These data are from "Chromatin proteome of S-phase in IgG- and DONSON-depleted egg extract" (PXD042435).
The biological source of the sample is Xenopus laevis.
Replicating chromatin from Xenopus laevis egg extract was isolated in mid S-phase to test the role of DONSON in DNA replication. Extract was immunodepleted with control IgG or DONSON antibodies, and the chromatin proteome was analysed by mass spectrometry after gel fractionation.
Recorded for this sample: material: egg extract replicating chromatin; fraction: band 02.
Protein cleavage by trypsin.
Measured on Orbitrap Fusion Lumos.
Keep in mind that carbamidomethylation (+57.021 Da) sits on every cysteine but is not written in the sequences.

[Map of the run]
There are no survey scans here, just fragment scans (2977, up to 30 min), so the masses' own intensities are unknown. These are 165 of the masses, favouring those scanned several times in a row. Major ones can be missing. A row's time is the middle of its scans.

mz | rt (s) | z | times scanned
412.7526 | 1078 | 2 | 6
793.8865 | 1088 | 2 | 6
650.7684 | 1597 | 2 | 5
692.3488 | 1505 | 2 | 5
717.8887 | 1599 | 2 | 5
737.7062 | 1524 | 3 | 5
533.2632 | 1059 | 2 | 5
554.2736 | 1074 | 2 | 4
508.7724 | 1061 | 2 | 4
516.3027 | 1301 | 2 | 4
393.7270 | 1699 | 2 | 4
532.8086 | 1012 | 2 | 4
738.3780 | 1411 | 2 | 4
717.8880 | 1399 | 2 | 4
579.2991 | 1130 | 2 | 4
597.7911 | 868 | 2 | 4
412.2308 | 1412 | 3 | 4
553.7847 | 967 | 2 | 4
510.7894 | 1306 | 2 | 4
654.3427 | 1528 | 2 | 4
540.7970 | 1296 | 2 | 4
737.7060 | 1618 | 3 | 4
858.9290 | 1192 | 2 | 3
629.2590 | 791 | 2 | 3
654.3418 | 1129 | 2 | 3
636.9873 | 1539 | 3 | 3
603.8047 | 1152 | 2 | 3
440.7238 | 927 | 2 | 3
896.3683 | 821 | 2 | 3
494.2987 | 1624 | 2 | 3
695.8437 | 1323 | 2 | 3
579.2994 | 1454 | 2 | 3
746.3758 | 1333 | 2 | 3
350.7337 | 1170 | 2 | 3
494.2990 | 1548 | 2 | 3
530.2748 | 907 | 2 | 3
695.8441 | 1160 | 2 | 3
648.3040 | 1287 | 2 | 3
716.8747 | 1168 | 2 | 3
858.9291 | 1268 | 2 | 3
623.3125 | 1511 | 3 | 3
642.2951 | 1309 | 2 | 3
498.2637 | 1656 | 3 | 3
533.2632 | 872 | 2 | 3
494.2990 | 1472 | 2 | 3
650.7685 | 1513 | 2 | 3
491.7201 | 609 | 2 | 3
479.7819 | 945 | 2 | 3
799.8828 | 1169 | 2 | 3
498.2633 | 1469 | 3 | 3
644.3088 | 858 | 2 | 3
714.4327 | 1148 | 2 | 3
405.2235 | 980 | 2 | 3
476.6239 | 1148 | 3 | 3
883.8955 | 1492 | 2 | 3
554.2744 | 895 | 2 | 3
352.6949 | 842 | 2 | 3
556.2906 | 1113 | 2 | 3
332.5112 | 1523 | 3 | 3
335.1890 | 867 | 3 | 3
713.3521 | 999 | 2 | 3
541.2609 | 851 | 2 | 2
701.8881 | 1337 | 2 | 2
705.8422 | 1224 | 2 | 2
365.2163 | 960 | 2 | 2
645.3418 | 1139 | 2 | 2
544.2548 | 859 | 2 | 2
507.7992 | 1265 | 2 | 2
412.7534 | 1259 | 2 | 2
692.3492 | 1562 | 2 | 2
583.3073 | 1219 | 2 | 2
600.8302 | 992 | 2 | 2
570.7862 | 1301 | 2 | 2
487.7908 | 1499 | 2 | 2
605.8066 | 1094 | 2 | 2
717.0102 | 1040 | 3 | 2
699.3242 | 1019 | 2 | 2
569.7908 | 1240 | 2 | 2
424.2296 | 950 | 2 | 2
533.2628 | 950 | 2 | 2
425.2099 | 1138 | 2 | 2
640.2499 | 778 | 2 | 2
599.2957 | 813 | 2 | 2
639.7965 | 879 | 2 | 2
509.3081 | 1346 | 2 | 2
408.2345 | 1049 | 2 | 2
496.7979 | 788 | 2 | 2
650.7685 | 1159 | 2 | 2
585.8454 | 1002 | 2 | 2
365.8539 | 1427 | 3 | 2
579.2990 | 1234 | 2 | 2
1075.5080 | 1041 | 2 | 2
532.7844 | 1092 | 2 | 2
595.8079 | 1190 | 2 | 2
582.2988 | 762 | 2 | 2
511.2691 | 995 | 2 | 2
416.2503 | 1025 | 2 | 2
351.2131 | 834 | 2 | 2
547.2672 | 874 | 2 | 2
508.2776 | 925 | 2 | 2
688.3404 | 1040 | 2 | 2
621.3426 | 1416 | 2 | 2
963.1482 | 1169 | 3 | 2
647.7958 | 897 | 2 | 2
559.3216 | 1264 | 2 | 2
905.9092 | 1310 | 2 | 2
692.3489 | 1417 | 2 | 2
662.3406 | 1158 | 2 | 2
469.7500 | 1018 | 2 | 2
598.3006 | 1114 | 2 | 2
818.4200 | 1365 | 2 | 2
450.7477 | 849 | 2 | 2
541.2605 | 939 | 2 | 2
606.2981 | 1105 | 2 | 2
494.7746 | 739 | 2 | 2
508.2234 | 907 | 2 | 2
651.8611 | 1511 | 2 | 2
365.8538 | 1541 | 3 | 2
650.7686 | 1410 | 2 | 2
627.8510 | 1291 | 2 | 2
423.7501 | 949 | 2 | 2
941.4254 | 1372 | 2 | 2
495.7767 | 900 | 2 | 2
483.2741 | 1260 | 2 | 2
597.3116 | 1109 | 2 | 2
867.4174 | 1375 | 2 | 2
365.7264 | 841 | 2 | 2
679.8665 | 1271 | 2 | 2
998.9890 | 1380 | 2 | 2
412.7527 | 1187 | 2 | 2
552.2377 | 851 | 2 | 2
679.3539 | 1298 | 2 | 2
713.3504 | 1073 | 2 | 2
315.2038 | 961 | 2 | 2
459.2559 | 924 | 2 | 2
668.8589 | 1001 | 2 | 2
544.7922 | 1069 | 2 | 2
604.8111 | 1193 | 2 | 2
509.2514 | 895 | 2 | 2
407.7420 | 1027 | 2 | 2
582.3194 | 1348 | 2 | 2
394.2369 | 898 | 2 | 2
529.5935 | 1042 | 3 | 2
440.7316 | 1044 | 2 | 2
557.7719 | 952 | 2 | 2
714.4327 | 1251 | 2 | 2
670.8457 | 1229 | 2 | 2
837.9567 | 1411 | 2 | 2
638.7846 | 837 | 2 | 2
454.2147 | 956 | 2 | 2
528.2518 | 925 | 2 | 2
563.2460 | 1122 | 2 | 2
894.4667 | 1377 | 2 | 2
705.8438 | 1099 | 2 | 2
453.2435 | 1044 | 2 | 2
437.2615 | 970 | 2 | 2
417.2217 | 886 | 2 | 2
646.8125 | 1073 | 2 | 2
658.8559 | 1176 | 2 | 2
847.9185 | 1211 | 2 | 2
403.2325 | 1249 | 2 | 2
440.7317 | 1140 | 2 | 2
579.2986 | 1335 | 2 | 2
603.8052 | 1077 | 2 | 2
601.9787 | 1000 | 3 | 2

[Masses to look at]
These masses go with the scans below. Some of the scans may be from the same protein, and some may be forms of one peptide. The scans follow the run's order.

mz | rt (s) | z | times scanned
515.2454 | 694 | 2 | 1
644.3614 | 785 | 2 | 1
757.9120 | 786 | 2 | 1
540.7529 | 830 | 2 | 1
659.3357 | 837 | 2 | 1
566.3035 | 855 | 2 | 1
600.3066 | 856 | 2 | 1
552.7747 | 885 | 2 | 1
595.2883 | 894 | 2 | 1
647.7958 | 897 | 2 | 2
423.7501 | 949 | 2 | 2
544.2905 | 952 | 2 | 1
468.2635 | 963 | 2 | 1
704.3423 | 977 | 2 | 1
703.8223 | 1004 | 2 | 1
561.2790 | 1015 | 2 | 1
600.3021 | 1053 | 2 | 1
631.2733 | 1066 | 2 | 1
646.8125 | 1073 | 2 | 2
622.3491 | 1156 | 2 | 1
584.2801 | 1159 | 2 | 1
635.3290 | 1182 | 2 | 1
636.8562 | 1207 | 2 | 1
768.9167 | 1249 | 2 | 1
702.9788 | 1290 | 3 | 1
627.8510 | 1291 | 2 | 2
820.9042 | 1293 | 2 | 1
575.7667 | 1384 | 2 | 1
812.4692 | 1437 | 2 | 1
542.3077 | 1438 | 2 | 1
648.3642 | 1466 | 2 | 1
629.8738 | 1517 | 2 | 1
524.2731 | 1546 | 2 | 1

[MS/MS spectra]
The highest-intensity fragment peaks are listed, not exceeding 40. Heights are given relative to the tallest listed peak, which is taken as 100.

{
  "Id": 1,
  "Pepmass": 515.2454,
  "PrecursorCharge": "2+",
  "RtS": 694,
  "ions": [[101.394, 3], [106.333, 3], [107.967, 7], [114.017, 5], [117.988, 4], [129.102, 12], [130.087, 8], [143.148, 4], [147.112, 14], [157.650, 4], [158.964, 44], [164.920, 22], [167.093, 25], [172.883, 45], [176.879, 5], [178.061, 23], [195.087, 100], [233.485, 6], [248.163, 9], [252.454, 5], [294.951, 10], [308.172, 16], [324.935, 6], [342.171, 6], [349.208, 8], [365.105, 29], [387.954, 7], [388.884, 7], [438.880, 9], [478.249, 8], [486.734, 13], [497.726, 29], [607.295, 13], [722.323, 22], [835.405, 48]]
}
Peaks accounted for: y1-H2O (129.102) | y1-NH3 (130.087) | y1 (147.112) | a2 (167.093) | b2 (195.087) | y2 (248.163) | b3 (308.172) | y3 (349.208) | y4 (478.249) | y8++ (486.734) | y5 (607.295) | y6 (722.323) | y7 (835.405)
Proposed peptide: GHLDEETTK
Conf.: firm, 99%

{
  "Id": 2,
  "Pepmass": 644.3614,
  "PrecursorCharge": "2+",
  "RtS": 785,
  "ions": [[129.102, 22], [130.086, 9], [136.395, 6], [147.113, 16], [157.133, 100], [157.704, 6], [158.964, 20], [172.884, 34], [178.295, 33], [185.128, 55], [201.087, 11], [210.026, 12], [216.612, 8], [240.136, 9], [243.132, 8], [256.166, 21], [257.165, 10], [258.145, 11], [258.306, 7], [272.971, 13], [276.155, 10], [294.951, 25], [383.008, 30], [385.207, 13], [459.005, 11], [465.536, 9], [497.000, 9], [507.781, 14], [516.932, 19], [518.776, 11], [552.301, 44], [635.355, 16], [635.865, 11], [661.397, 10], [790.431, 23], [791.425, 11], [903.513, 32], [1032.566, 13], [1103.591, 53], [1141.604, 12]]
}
Peaks accounted for: y1-H2O (129.102) | y1-NH3 (130.086) | y1 (147.113) | a2 (157.133) | b2 (185.128) | int. AE (201.087) | int. EL (243.132) | b3 (256.166) | y2-H2O (258.145) | y2 (276.155) | b4 (385.207) | y8-H2O++ (507.781) | y9++ (552.301) | precursor-H2O++ (635.355) | y6 (790.431) | y7 (903.513) | y8 (1032.566) | y9 (1103.591) | b10 (1141.604)
Proposed peptide: AIAELEKEKEK
Conf.: firm, 99%

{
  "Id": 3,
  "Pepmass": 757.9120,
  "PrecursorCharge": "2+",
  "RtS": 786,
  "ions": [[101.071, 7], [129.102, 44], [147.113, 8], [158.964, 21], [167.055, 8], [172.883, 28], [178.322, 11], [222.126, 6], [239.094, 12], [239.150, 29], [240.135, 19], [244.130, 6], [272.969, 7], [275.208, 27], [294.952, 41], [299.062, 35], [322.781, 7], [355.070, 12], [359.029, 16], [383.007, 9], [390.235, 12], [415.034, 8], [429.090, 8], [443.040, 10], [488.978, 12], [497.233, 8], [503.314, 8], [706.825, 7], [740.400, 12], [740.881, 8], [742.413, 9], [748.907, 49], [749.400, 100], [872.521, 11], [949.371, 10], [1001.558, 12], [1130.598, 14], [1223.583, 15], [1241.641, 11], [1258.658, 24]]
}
Peaks accounted for: a1 (101.071) | y1-H2O (129.102) | y1 (147.113) | b2-H2O (239.150) | b2-NH3 (240.135) | int. DK (244.130) | y2 (275.208) | y3 (390.235) | b4-NH3 (497.233) | y4 (503.314) | y6-NH3 (742.413) | precursor-H2O++ (748.907) | precursor-NH3++ (749.400) | y7 (872.521) | y8 (1001.558) | y9 (1130.598) | b10-NH3 (1223.583) | y10-NH3 (1241.641) | y10 (1258.658)
Proposed peptide: QKQEELQQLDKK
Conf.: firm, 99%

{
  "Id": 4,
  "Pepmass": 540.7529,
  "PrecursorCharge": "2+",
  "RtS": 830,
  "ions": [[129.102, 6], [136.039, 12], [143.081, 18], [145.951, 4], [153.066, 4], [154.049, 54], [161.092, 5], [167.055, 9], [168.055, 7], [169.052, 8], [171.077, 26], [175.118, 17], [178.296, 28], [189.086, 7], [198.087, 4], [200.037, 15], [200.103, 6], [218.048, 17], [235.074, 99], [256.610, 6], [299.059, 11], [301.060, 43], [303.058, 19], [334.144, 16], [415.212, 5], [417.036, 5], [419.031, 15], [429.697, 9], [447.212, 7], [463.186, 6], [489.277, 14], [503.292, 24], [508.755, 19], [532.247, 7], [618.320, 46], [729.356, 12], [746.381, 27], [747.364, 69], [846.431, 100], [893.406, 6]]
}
Peaks accounted for: b2-CH4SO (171.077) | y1 (175.118) | b2 (235.074) | b3 (334.144) | b4 (463.186) | y5 (503.292) | precursor-CH4SO++ (508.755) | y6 (618.320) | y7-H2O (729.356) | y7 (747.364) | y8 (846.431)
Proposed peptide: SM(+15.99)VEDGTGLR
Conf.: firm, 99%

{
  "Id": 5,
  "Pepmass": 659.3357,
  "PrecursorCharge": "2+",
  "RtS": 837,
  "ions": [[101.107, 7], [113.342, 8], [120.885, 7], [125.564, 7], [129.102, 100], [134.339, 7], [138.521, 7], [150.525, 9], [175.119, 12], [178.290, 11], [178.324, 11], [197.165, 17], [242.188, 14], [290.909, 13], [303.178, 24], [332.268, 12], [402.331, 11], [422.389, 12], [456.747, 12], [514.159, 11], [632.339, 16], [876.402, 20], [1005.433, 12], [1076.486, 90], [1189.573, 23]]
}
Peaks accounted for: a1 (101.107) | y1 (175.119) | b2 (242.188) | y2 (303.178) | y5 (632.339) | y7 (876.402) | y8 (1005.433) | y9 (1076.486) | y10 (1189.573)
Proposed peptide: KIAEDELSEQR
Conf.: firm, 99%

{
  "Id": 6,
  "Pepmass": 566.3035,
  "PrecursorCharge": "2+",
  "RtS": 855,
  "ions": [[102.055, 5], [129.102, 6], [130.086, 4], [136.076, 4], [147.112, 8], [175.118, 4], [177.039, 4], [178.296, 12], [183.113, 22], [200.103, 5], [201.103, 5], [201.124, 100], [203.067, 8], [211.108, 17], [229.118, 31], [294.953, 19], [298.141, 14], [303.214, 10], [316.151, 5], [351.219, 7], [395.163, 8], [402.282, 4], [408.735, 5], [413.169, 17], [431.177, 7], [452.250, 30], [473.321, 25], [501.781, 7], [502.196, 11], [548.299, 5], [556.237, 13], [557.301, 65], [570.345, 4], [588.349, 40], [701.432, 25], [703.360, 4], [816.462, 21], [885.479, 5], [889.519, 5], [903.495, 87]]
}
Peaks accounted for: a1 (102.055) | y1-H2O (129.102) | y1-NH3 (130.086) | y1 (147.112) | a2 (201.124) | int. SD (203.067) | b2-H2O (211.108) | b2 (229.118) | b3-H2O (298.141) | y2 (303.214) | b3 (316.151) | y6++ (351.219) | y3 (402.282) | y7++ (408.735) | b4-H2O (413.169) | b4 (431.177) | y8++ (452.250) | y4 (473.321) | y9++ (501.781) | precursor-H2O++ (557.301) | y5-H2O (570.345) | y5 (588.349) | y6 (701.432) | y7 (816.462) | y8-H2O (885.479) | y8 (903.495)
Proposed peptide: EVSDLDAVRK
Conf.: firm, 99%

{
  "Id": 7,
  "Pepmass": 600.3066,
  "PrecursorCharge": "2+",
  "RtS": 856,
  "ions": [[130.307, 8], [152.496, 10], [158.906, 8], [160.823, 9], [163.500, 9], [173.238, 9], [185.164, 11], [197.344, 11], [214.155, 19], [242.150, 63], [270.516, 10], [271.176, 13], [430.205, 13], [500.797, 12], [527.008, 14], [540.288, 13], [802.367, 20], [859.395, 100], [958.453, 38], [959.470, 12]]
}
Peaks accounted for: a3 (214.155) | b3 (242.150) | y7++ (430.205) | y6 (802.367) | y7 (859.395) | y8 (958.453)
Proposed peptide: AGIVGPEYHEK
Conf.: good, 90%

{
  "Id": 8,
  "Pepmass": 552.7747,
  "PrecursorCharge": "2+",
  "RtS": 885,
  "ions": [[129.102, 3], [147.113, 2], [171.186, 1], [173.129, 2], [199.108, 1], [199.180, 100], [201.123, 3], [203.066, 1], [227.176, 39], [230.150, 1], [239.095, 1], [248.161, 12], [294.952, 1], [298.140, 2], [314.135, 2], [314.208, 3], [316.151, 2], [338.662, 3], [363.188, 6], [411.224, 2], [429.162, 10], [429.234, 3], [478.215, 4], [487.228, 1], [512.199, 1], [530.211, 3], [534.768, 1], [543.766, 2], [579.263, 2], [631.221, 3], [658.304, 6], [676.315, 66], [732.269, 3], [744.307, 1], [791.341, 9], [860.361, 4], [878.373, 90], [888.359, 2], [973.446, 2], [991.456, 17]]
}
Peaks accounted for: y1-H2O (129.102) | y1 (147.113) | int. LS-CO (173.129) | int. PT (199.108) | a2 (199.180) | int. LS (201.123) | int. SD (203.066) | b2 (227.176) | y2-H2O (230.150) | y2 (248.161) | int. LSD-H2O (298.140) | int. DPT (314.135) | b3 (314.208) | int. LSD (316.151) | y6++ (338.662) | y3 (363.188) | b4-H2O (411.224) | int. DPTD (429.162) | b4 (429.234) | y4 (478.215) | y9-H2O++ (487.228) | int. PTDDT (530.211) | precursor-H2O++ (543.766) | y5 (579.263) | y6-H2O (658.304) | y6 (676.315) | y7 (791.341) | y8-H2O (860.361) | y8 (878.373) | y9-H2O (973.446) | y9 (991.456)
Proposed peptide: ILSDPTDDTK
Conf.: firm, 99%

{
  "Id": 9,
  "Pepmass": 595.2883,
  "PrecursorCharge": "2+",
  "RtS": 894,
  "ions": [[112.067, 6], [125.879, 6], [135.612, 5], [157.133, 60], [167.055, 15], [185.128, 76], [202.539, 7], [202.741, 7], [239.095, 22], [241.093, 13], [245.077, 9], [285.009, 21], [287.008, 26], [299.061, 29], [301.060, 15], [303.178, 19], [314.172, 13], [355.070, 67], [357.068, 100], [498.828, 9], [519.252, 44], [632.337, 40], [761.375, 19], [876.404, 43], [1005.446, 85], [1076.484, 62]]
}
Relative to scan 5, this peptide measures about 128.09 Da lighter. Shared peaks include that scan's y2, y5, y7, y8 and y9.
Peaks accounted for: a2 (157.133) | b2 (185.128) | int. ED (245.077) | y2 (303.178) | b3 (314.172) | y4 (519.252) | y5 (632.337) | y6 (761.375) | y7 (876.404) | y8 (1005.446) | y9 (1076.484)
Proposed peptide: IAEDELSEQR
Conf.: firm, 99%

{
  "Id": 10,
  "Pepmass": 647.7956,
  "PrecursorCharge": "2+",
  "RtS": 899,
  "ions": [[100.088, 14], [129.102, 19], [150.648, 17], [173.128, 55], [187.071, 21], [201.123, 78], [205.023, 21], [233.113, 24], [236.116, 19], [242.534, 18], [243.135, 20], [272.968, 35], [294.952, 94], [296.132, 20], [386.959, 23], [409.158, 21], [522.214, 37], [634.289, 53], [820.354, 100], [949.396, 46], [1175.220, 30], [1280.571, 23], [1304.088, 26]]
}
Peaks accounted for: none made
Proposed peptide: no reliable match

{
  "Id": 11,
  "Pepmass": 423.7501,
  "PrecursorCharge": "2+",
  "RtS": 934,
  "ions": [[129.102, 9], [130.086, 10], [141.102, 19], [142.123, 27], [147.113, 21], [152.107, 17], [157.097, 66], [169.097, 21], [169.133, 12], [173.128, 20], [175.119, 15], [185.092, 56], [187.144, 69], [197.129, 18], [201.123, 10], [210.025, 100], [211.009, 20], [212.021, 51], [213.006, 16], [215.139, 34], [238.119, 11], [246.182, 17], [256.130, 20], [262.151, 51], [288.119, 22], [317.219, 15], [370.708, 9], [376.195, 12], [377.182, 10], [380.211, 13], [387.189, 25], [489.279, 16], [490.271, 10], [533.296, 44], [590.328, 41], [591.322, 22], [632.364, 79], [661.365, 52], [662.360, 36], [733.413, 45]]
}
Peaks accounted for: y1-H2O (129.102) | y1-NH3 (130.086) | y1 (147.113) | a2 (187.144) | b2-H2O (197.129) | b2 (215.139) | y2 (246.182) | int. SEA (288.119) | y3 (317.219) | int. VSEA (387.189) | y5 (533.296) | y6 (632.364) | y7 (733.413)
Proposed peptide: LTVSEAVK
Conf.: good, 95%

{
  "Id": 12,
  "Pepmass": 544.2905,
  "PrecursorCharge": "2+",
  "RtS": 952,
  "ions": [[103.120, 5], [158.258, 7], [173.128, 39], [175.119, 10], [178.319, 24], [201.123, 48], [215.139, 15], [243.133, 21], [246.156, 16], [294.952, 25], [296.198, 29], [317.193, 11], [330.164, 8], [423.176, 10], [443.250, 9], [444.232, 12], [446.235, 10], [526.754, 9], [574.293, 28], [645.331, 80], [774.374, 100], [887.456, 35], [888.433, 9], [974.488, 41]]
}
Peaks accounted for: a2 (173.128) | y1 (175.119) | b2 (201.123) | int. IE-CO (215.139) | int. IE (243.133) | y2 (246.156) | b3-H2O (296.198) | y3 (317.193) | int. SIE (330.164) | b4 (443.250) | y8++ (444.232) | y4 (446.235) | y5 (574.293) | y6 (645.331) | y7 (774.374) | y8 (887.456) | y9 (974.488)
Proposed peptide: LSIEAQEAAR
Conf.: firm, 99%

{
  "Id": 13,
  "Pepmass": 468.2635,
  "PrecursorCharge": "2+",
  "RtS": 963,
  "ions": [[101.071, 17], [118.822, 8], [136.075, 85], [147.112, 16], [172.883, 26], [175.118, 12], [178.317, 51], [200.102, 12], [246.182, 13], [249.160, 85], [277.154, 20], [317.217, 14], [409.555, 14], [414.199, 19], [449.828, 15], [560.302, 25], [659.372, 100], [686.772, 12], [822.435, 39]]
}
Peaks accounted for: imm. Y (136.075) | y1 (147.112) | y2 (246.182) | a2 (249.160) | b2 (277.154) | y3 (317.217) | int. VNEA (414.199) | y5 (560.302) | y6 (659.372) | y7 (822.435)
Proposed peptide: LYVNEAVK
Conf.: firm, 99%

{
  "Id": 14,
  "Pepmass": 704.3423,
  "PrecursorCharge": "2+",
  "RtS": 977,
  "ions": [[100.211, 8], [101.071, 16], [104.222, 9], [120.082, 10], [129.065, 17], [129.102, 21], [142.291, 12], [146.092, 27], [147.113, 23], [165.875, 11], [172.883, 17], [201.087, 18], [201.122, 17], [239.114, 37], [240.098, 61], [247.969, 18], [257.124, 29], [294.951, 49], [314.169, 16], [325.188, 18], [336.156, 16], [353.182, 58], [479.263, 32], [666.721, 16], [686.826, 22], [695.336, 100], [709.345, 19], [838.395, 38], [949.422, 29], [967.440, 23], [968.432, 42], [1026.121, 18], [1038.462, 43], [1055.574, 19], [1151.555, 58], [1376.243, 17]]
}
Peaks accounted for: a1 (101.071) | imm. F (120.082) | y1-H2O (129.102) | y1 (147.113) | int. AE (201.087) | b2-H2O (239.114) | b2-NH3 (240.098) | b2 (257.124) | int. LAE (314.169) | b3-NH3 (353.182) | y4 (479.263) | precursor-H2O++ (695.336) | y6 (709.345) | y7 (838.395) | y8-H2O (949.422) | y8 (967.440) | b9-H2O (968.432) | y9 (1038.462) | y10 (1151.555)
Proposed peptide: QQLAEETEGFQK
Conf.: firm, 99%

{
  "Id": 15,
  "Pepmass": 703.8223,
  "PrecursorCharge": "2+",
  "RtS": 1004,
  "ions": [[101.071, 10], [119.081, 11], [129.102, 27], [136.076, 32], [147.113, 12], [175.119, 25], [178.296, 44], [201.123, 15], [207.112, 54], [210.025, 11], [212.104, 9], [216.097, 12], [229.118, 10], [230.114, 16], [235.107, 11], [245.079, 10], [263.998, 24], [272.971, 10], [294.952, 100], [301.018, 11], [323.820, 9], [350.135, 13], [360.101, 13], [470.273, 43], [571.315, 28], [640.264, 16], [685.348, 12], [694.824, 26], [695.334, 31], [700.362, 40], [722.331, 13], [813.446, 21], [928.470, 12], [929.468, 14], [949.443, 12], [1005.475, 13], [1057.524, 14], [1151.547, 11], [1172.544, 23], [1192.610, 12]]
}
Peaks accounted for: imm. Y (136.076) | y1 (175.119) | int. DI-CO (201.123) | a2 (207.112) | int. DI (229.118) | b2 (235.107) | b3 (350.135) | int. DED (360.101) | y4 (470.273) | y5 (571.315) | precursor-H2O++ (694.824) | y6 (700.362) | y7 (813.446) | y8 (928.470) | y8 13C (929.468) | y9 (1057.524) | y10 (1172.544)
Proposed peptide: AYDEDIETPPTR
Conf.: firm, 99%

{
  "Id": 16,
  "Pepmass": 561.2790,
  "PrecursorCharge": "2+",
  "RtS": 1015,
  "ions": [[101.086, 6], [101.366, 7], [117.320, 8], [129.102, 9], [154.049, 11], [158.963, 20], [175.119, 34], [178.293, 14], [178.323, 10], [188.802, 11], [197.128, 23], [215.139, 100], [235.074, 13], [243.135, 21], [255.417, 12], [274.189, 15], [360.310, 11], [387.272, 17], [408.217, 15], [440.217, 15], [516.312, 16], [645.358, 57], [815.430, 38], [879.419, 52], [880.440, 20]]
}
Peaks accounted for: y1 (175.119) | a2 (215.139) | int. SM(+15.99) (235.074) | b2 (243.135) | y2 (274.189) | y3 (387.272) | y7-CH4SO++ (408.217) | y7++ (440.217) | y4 (516.312) | y5 (645.358) | y7-CH4SO (815.430) | y7 (879.419)
Proposed peptide: EISM(+15.99)EELVR
Conf.: firm, 99%

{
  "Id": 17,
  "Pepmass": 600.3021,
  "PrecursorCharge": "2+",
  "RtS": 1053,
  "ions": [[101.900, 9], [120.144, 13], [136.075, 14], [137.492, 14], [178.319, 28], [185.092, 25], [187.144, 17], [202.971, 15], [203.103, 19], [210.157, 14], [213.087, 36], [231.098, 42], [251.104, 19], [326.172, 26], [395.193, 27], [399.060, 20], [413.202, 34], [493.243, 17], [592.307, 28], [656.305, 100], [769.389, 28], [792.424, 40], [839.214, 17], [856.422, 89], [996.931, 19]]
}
Peaks accounted for: imm. Y (136.075) | a2 (203.103) | b2-H2O (213.087) | b2 (231.098) | b3-H2O (326.172) | b4-H2O (413.202) | y4 (493.243) | y5-CH4SO (592.307) | y5 (656.305) | y6 (769.389) | y7-CH4SO (792.424) | y7 (856.422)
Proposed peptide: ETISIYQAM(+15.99)K
Conf.: firm, 99%

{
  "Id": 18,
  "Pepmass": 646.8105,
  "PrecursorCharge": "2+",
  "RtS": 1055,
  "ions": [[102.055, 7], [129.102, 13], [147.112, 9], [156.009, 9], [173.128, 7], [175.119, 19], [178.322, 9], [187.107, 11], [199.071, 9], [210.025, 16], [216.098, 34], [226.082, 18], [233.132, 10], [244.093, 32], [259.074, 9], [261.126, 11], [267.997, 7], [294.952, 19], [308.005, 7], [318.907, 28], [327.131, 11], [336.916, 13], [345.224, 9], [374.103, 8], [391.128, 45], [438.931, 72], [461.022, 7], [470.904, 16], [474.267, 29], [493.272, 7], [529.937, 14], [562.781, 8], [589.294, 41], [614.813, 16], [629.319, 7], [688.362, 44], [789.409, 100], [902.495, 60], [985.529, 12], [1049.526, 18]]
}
Peaks accounted for: imm. E (102.055) | y1 (175.119) | a2 (216.098) | b2-H2O (226.082) | int. M(+15.99)L-CO (233.132) | b2 (244.093) | int. M(+15.99)L (261.126) | b3-CH4SO (327.131) | y3 (345.224) | b3-NH3 (374.103) | b3 (391.128) | y4 (474.267) | y5 (589.294) | precursor-CH4SO++ (614.813) | y6 (688.362) | y7 (789.409) | y8 (902.495) | y9-CH4SO (985.529) | y9 (1049.526)
Proposed peptide: NEM(+15.99)LTVDEAVR
Conf.: firm, 99%

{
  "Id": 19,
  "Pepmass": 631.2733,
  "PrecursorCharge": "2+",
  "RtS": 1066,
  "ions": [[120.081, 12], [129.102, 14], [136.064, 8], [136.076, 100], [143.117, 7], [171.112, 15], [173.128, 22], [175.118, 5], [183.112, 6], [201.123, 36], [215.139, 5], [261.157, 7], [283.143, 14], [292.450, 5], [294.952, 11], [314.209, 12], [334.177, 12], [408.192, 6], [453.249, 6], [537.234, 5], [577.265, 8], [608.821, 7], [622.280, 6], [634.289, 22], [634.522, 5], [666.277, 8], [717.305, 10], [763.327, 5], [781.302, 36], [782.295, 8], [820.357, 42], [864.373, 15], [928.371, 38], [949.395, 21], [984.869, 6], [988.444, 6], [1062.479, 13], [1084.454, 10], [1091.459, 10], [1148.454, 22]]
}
Peaks accounted for: imm. F (120.081) | y1-H2O (129.102) | imm. Y (136.076) | a2 (143.117) | b2 (171.112) | y2 (261.157) | b3 (334.177) | y3 (408.192) | y4 (537.234) | y5 (666.277) | y6-CH4SO (717.305) | y6 (781.302) | y7-CH4SO (864.373) | y7 (928.371) | y9-CH4SO (1084.454) | y9 (1148.454)
Proposed peptide: LGYFDEEM(+15.99)NK
Conf.: firm, 99%
Likely co-fragmented peptide: SLLEGEGSSGGGGR (2+), giving y1 (175.118) | b2 (201.123) | b3 (314.209) | y7 (577.265) | y8 (634.289) | y10 (820.357) | y11 (949.395) | y12 (1062.479)

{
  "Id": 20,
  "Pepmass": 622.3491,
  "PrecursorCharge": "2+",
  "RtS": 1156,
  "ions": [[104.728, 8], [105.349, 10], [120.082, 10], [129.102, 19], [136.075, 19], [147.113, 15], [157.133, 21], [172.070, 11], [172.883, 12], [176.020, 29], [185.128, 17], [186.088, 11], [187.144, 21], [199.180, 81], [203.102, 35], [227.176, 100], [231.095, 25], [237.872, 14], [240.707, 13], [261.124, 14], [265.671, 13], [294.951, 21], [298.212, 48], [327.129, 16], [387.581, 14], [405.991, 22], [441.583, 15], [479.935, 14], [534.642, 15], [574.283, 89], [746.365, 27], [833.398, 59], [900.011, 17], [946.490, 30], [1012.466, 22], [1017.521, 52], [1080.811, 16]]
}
Peaks accounted for: y1-H2O (129.102) | y1 (147.113) | int. LA-CO (157.133) | int. LA (185.128) | a2 (199.180) | b2 (227.176) | b3 (298.212) | int. PGGD (327.129) | y6 (574.283) | y8 (746.365) | y9 (833.398) | y10 (946.490) | y11 (1017.521)
Proposed peptide: ILALSATPGGDTK
Conf.: firm, 99%

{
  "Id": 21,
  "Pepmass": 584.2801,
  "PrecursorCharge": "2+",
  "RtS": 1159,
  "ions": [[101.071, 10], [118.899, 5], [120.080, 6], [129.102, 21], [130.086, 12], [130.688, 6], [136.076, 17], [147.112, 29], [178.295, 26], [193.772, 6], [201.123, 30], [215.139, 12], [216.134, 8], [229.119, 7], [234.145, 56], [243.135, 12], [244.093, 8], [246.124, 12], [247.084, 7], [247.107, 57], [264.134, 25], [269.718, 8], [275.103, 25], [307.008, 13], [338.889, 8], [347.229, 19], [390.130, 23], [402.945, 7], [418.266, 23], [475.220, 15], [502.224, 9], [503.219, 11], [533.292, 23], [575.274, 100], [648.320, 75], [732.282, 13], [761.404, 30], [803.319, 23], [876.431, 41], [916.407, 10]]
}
Peaks accounted for: a1 (101.071) | y1-H2O (129.102) | y1-NH3 (130.086) | imm. Y (136.076) | y1 (147.112) | int. LS (201.123) | y2-H2O (216.134) | int. DI (229.119) | y2 (234.145) | a2 (264.134) | b2-NH3 (275.103) | y3 (347.229) | b3-NH3 (390.130) | y4 (418.266) | b4-NH3 (503.219) | y5 (533.292) | precursor-H2O++ (575.274) | y6 (648.320) | b6-H2O (732.282) | y7 (761.404) | b7-H2O (803.319) | y8 (876.431) | b8-H2O (916.407)
Proposed peptide: QYDIDDALSK
Conf.: firm, 99%

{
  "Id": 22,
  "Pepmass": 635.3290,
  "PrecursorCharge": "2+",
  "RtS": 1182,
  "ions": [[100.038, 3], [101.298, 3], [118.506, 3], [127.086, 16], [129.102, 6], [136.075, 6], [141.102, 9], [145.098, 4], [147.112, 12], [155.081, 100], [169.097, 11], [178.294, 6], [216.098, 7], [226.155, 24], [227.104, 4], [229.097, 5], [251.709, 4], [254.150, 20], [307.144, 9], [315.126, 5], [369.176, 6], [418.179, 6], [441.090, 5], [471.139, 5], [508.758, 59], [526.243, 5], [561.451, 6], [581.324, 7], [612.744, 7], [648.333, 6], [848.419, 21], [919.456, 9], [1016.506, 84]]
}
Peaks accounted for: a2 (127.086) | y1-H2O (129.102) | int. PA-CO (141.102) | y1 (147.112) | b2 (155.081) | int. PA (169.097) | a3 (226.155) | b3 (254.150) | y2 (307.144) | int. PAAE (369.176) | y3-H2O (418.179) | y9++ (508.758) | y5 (648.333) | y7 (848.419) | y8 (919.456) | y9 (1016.506)
Proposed peptide: GPVPAAELVECK
Conf.: firm, 99%

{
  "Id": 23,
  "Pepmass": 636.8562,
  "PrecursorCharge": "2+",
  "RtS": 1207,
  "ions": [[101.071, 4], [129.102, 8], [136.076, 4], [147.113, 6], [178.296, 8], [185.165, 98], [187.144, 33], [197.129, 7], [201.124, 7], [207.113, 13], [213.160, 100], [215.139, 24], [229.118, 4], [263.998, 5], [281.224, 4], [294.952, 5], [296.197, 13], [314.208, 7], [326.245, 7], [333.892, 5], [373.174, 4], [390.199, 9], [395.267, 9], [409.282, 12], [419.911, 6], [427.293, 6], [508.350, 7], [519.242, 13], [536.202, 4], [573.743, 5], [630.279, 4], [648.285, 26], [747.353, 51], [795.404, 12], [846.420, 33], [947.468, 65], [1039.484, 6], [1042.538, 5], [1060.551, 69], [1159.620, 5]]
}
Peaks accounted for: y1-H2O (129.102) | y1 (147.113) | a2 (185.165) | int. IT-CO (187.144) | int. IT-H2O (197.129) | int. TV (201.124) | b2 (213.160) | int. IT (215.139) | int. VE (229.118) | int. VIT-H2O (296.197) | int. VIT (314.208) | b3 (326.245) | y3-NH3 (373.174) | y3 (390.199) | b4-H2O (409.282) | b4 (427.293) | b5-H2O (508.350) | y4 (519.242) | y5-H2O (630.279) | y5 (648.285) | y6 (747.353) | y7 (846.420) | y8 (947.468) | y9-H2O (1042.538) | y9 (1060.551) | y10 (1159.620)
Proposed peptide: IVITVVEENEK
Conf.: firm, 99%

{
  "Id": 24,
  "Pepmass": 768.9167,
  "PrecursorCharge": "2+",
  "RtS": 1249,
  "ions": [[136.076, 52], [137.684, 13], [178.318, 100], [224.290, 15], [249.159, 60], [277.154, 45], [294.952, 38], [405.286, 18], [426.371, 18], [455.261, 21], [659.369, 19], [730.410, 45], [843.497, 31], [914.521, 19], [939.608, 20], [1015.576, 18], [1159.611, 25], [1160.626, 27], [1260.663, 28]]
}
Peaks accounted for: imm. Y (136.076) | a2 (249.159) | b2 (277.154) | y6 (659.369) | y7 (730.410) | y8 (843.497) | y9 (914.521) | y10 (1015.576) | y12 (1159.611) | y13 (1260.663)
Proposed peptide: YLTGSTAIAGVQVEK
Conf.: firm, 99%

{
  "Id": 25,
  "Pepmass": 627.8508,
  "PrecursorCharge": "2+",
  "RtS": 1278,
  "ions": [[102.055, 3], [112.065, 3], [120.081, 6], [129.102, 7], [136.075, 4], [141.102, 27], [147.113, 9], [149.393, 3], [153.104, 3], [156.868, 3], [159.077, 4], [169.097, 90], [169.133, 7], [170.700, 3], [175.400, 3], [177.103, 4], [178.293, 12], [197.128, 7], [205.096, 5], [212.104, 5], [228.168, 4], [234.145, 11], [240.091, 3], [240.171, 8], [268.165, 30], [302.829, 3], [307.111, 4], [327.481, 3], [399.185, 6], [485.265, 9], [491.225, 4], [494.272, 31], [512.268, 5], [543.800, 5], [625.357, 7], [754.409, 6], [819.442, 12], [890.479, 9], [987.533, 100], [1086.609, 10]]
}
Peaks accounted for: imm. E (102.055) | y1-H2O (129.102) | a2 (141.102) | y1 (147.113) | b2 (169.097) | int. PV-CO (169.133) | int. PV (197.128) | y2 (234.145) | a3 (240.171) | b3 (268.165) | int. PATE (399.185) | y9-H2O++ (485.265) | y9++ (494.272) | int. PATEL (512.268) | y10++ (543.800) | int. PATELL (625.357) | y7 (819.442) | y8 (890.479) | y9 (987.533) | y10 (1086.609)
Proposed peptide: APVPATELLESK
Conf.: firm, 99%

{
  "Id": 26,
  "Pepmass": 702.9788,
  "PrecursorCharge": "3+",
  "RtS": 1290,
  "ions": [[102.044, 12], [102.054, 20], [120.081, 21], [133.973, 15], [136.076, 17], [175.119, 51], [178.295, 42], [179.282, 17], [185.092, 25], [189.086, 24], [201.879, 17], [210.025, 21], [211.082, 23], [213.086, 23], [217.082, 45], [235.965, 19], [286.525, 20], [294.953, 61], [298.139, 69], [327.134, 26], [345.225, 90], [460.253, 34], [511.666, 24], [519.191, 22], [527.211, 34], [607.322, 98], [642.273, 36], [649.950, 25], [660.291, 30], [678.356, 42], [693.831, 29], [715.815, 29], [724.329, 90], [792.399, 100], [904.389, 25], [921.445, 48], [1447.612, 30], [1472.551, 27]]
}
Peaks accounted for: imm. E (102.054) | imm. F (120.081) | y1 (175.119) | int. PD-CO (185.092) | a2 (189.086) | int. PD (213.086) | b2 (217.082) | b3-H2O (298.139) | y3 (345.225) | y4 (460.253) | int. PDGEQ (527.211) | y5 (607.322) | b7-H2O (642.273) | b7 (660.291) | y6 (678.356) | y13-NH3++ (715.815) | y13++ (724.329) | y7 (792.399) | y8 (921.445)
Proposed peptide: DTVDGTAPDGEQENAFDGLR
Conf.: good, 90%

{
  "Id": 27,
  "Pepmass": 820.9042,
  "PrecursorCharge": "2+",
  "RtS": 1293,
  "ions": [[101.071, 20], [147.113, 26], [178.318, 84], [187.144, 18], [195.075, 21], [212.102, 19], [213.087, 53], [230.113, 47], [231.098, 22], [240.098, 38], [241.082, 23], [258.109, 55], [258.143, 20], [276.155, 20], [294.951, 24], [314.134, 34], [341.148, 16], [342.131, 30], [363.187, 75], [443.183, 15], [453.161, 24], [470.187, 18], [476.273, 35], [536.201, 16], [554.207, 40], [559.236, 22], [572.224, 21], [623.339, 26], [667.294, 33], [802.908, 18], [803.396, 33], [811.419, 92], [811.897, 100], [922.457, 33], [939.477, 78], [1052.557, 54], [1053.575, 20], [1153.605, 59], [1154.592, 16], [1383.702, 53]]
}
Peaks accounted for: a1 (101.071) | y1 (147.113) | int. ET-H2O (213.087) | a2 (230.113) | int. ET (231.098) | b2-H2O (240.098) | b2-NH3 (241.082) | b2 (258.109) | y2-H2O (258.143) | y2 (276.155) | b3-H2O (341.148) | b3-NH3 (342.131) | y3 (363.187) | b4-H2O (470.187) | y4 (476.273) | b5-NH3 (572.224) | y5 (623.339) | y7 (811.419) | precursor-H2O++ (811.897) | y8-NH3 (922.457) | y8 (939.477) | y9 (1052.557) | y10 (1153.605) | y12 (1383.702)
Proposed peptide: QETETLQSTFLSEK
Conf.: firm, 99%

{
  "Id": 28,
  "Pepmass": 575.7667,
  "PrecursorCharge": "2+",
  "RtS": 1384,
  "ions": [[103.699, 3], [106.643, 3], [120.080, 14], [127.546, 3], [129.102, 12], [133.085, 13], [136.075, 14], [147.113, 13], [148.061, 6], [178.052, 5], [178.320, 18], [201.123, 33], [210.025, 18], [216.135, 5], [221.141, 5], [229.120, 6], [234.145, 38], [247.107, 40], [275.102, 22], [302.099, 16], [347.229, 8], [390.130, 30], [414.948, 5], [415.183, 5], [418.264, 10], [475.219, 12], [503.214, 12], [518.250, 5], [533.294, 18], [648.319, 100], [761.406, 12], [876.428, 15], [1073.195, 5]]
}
Against scan 21, the neutral mass is about 17.03 Da lighter. Recurring here: that scan's y1, y2, y3, y4, y5, y6, y7 and y8.
Peaks accounted for: y1-H2O (129.102) | imm. Y (136.075) | y1 (147.113) | int. LS (201.123) | y2-H2O (216.135) | int. DI (229.120) | y2 (234.145) | a2 (247.107) | b2 (275.102) | int. DDA (302.099) | y3 (347.229) | b3 (390.130) | int. IDDA (415.183) | y4 (418.264) | a4 (475.219) | b4 (503.214) | y5 (533.294) | y6 (648.319) | y7 (761.406) | y8 (876.428)
Proposed peptide: (-17.03)-QYDIDDALSK
Conf.: firm, 99%

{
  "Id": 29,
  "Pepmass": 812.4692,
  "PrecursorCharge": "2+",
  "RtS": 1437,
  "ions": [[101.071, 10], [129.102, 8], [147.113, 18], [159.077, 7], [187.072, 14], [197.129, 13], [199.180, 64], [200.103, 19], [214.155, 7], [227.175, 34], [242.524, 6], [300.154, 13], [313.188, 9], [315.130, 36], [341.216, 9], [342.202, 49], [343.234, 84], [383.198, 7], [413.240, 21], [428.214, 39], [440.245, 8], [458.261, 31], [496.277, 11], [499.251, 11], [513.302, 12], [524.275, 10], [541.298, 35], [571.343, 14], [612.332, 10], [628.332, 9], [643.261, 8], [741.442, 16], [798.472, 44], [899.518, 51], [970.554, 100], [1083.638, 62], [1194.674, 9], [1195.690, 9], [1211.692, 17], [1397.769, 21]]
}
Peaks accounted for: imm. Q (101.071) | y1-H2O (129.102) | y1 (147.113) | int. TG (159.077) | int. DA (187.072) | int. PV (197.129) | a2 (199.180) | int. AQ (200.103) | b2 (227.175) | int. LDA (300.154) | int. AQL (313.188) | int. DAQ (315.130) | int. GGII (341.216) | b3 (342.202) | y3 (343.234) | b4 (413.240) | int. LDAQ (428.214) | y4-H2O (440.245) | y4 (458.261) | a5 (513.302) | b5-NH3 (524.275) | b5 (541.298) | y5 (571.343) | y8 (798.472) | y9 (899.518) | y10 (970.554) | y11 (1083.638) | y12-NH3 (1194.674) | y12 (1211.692) | y14 (1397.769)
Proposed peptide: LLDAQLATGGIIDPVK
Conf.: firm, 99%

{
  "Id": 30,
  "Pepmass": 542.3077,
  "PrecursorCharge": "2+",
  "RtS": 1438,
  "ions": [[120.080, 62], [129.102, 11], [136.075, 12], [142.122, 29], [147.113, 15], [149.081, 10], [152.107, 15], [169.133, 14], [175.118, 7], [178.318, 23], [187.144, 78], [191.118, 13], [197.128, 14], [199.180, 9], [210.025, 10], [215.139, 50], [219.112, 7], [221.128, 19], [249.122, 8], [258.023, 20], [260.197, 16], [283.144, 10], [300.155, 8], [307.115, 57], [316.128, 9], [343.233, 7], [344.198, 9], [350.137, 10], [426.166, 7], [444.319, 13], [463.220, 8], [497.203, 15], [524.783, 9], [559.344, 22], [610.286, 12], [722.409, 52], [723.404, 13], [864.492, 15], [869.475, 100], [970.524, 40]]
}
Peaks accounted for: imm. F (120.080) | y1-H2O (129.102) | imm. Y (136.075) | y1 (147.113) | a2 (187.144) | b2-H2O (197.128) | b2 (215.139) | int. TF-CO (221.128) | int. TF (249.122) | y2 (260.197) | int. DAI (300.155) | b3-H2O (344.198) | int. YDA (350.137) | int. FYD (426.166) | y4 (444.319) | int. YDAI (463.220) | int. FYDA (497.203) | y5 (559.344) | y6 (722.409) | y7 (869.475) | y8 (970.524)
Proposed peptide: LTFYDAILK
Conf.: firm, 99%

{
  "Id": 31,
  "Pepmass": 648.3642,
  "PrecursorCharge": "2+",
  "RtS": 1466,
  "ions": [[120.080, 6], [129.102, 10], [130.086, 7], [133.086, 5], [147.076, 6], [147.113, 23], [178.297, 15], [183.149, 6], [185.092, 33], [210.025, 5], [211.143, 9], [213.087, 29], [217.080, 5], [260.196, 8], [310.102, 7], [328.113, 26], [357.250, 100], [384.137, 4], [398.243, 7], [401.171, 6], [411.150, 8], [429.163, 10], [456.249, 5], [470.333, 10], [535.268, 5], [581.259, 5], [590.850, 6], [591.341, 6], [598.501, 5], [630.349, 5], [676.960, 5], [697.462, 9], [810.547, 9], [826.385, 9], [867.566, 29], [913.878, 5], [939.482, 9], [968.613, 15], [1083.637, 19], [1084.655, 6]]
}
Peaks accounted for: y1-H2O (129.102) | y1-NH3 (130.086) | y1 (147.113) | int. LP-CO (183.149) | a2 (185.092) | int. LP (211.143) | b2 (213.087) | int. DT (217.080) | y2 (260.196) | b3-H2O (310.102) | b3 (328.113) | y3 (357.250) | int. GLNL (398.243) | b4-H2O (411.150) | b4 (429.163) | y4 (470.333) | b6-H2O (581.259) | y11++ (590.850) | y6 (697.462) | y7 (810.547) | y8 (867.566) | b9 (939.482) | y9 (968.613) | y10 (1083.637)
Proposed peptide: DPDTGLNLLPLK
Conf.: firm, 99%

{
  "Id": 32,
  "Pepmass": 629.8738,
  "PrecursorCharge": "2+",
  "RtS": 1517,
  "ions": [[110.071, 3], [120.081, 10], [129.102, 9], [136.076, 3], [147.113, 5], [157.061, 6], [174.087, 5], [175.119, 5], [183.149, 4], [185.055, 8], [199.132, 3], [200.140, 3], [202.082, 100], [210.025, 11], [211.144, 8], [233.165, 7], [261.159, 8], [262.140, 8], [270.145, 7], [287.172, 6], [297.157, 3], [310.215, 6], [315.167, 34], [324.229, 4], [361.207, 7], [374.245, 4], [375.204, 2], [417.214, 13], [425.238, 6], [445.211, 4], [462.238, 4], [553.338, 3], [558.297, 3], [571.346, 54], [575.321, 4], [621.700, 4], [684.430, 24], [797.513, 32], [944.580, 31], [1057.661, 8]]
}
Peaks accounted for: imm. F (120.081) | y1-H2O (129.102) | y1 (147.113) | a2 (174.087) | int. LP-CO (183.149) | b2-NH3 (185.055) | b2 (202.082) | int. LP (211.144) | int. LF-CO (233.165) | int. LF (261.159) | y2 (262.140) | a3 (287.172) | b3-H2O (297.157) | int. PLV (310.215) | b3 (315.167) | int. LLP (324.229) | y3 (361.207) | int. LFL (374.245) | int. NLF (375.204) | int. PLVD (425.238) | b4-NH3 (445.211) | b4 (462.238) | y5-H2O (553.338) | b5-NH3 (558.297) | y5 (571.346) | b5 (575.321) | y6 (684.430) | y7 (797.513) | y8 (944.580) | y9 (1057.661)
Proposed peptide: SNLFLLPLVDK
Conf.: firm, 99%

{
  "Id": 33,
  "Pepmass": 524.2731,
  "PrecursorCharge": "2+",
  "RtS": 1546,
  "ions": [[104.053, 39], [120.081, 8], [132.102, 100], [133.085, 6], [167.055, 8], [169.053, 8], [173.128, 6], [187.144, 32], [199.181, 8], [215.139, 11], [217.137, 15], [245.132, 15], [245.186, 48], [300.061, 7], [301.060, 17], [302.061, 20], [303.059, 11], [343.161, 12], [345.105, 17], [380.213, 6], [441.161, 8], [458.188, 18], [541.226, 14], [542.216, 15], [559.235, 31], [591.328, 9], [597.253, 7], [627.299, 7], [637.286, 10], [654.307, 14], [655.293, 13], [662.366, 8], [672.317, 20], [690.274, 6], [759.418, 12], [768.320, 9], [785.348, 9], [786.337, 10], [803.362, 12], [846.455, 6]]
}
Peaks accounted for: imm. M (104.053) | y1 (132.102) | a2 (187.144) | b2 (215.139) | int. IM-CO (217.137) | int. IM (245.132) | y2 (245.186) | int. LDN (343.161) | int. DND (345.105) | int. LDND (458.188) | b5-H2O (541.226) | b5 (559.235) | b6-H2O (654.307) | b6-NH3 (655.293) | b6 (672.317) | b7-H2O (785.348) | b7-NH3 (786.337) | b7 (803.362)
Proposed peptide: TLDNDIMLI
Conf.: good, 95%

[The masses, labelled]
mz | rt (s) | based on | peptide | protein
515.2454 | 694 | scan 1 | GHLDEETTK | plec.S
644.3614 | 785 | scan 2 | AIAELEKEKEK | plec.S
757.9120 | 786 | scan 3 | QKQEELQQLDKK | plec.S
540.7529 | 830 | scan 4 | SM(+15.99)VEDGTGLR | plec.S
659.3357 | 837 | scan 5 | KIAEDELSEQR | plec.S
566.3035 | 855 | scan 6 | EVSDLDAVRK | plec.S
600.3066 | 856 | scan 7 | AGIVGPEYHEK | plec.S
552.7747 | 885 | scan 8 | ILSDPTDDTK | plec.S
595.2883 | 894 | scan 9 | IAEDELSEQR | plec.S
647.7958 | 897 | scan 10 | unknown | -
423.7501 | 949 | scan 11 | LTVSEAVK | plec.S
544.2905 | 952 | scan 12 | LSIEAQEAAR | plec.S
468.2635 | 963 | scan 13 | LYVNEAVK | plec.S
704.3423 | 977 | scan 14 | QQLAEETEGFQK | plec.S
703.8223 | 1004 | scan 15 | AYDEDIETPPTR | chd7.S
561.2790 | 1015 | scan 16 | EISM(+15.99)EELVR | plec.S
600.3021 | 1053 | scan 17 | ETISIYQAM(+15.99)K | plec.S
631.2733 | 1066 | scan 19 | LGYFDEEM(+15.99)NK | plec.S
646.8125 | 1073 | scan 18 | NEM(+15.99)LTVDEAVR | plec.S
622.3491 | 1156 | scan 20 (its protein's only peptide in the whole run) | ILALSATPGGDTK | fancm.L (rests on one peptide)
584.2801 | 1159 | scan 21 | QYDIDDALSK | plec.S
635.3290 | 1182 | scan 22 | GPVPAAELVECK | plec.S
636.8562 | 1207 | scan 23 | IVITVVEENEK | plec.S
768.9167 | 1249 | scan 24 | YLTGSTAIAGVQVEK | plec.S
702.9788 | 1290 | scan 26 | DTVDGTAPDGEQENAFDGLR | plec.S
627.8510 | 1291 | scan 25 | APVPATELLESK | plec.S
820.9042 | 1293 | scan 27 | QETETLQSTFLSEK | plec.S
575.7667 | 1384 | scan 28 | (-17.03)-QYDIDDALSK | plec.S
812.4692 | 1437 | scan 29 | LLDAQLATGGIIDPVK | plec.S
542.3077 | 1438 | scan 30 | LTFYDAILK | plec.S
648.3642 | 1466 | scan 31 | DPDTGLNLLPLK | plec.S
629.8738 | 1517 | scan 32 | SNLFLLPLVDK | plec.S
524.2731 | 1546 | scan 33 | TLDNDIMLI | Trypsin (P00761) of Sus scrofa, a contaminant

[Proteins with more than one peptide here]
- Scans 1, 2, 3, 4, 5, 6, 7, 8, 9, 11, 12, 13, 14, 16, 17, 18, 19, 21, 22, 23, 24, 25, 26, 27, 28, 29, 30, 31 and 32: 28 peptides of Plectin isoform X1 (plec.S, A0A8J1L4U2). These scans cover residues 3121-3130, 3133-3143, 3193-3204, 3289-3299, 3324-3337, 3406-3417, 3472-3491, 3589-3596, 3673-3692, 3798-3808, 3819-3830, 3849-3873, 3878-3886, 3924-3934, 3973-3988, 4001-4009, 4150-4161, 4247-4254, 4373-4384, 4539-4548, 4576-4586, 4707-4717, 4728-4736, 5039-5048 and 5288-5297 of its 5414 residues.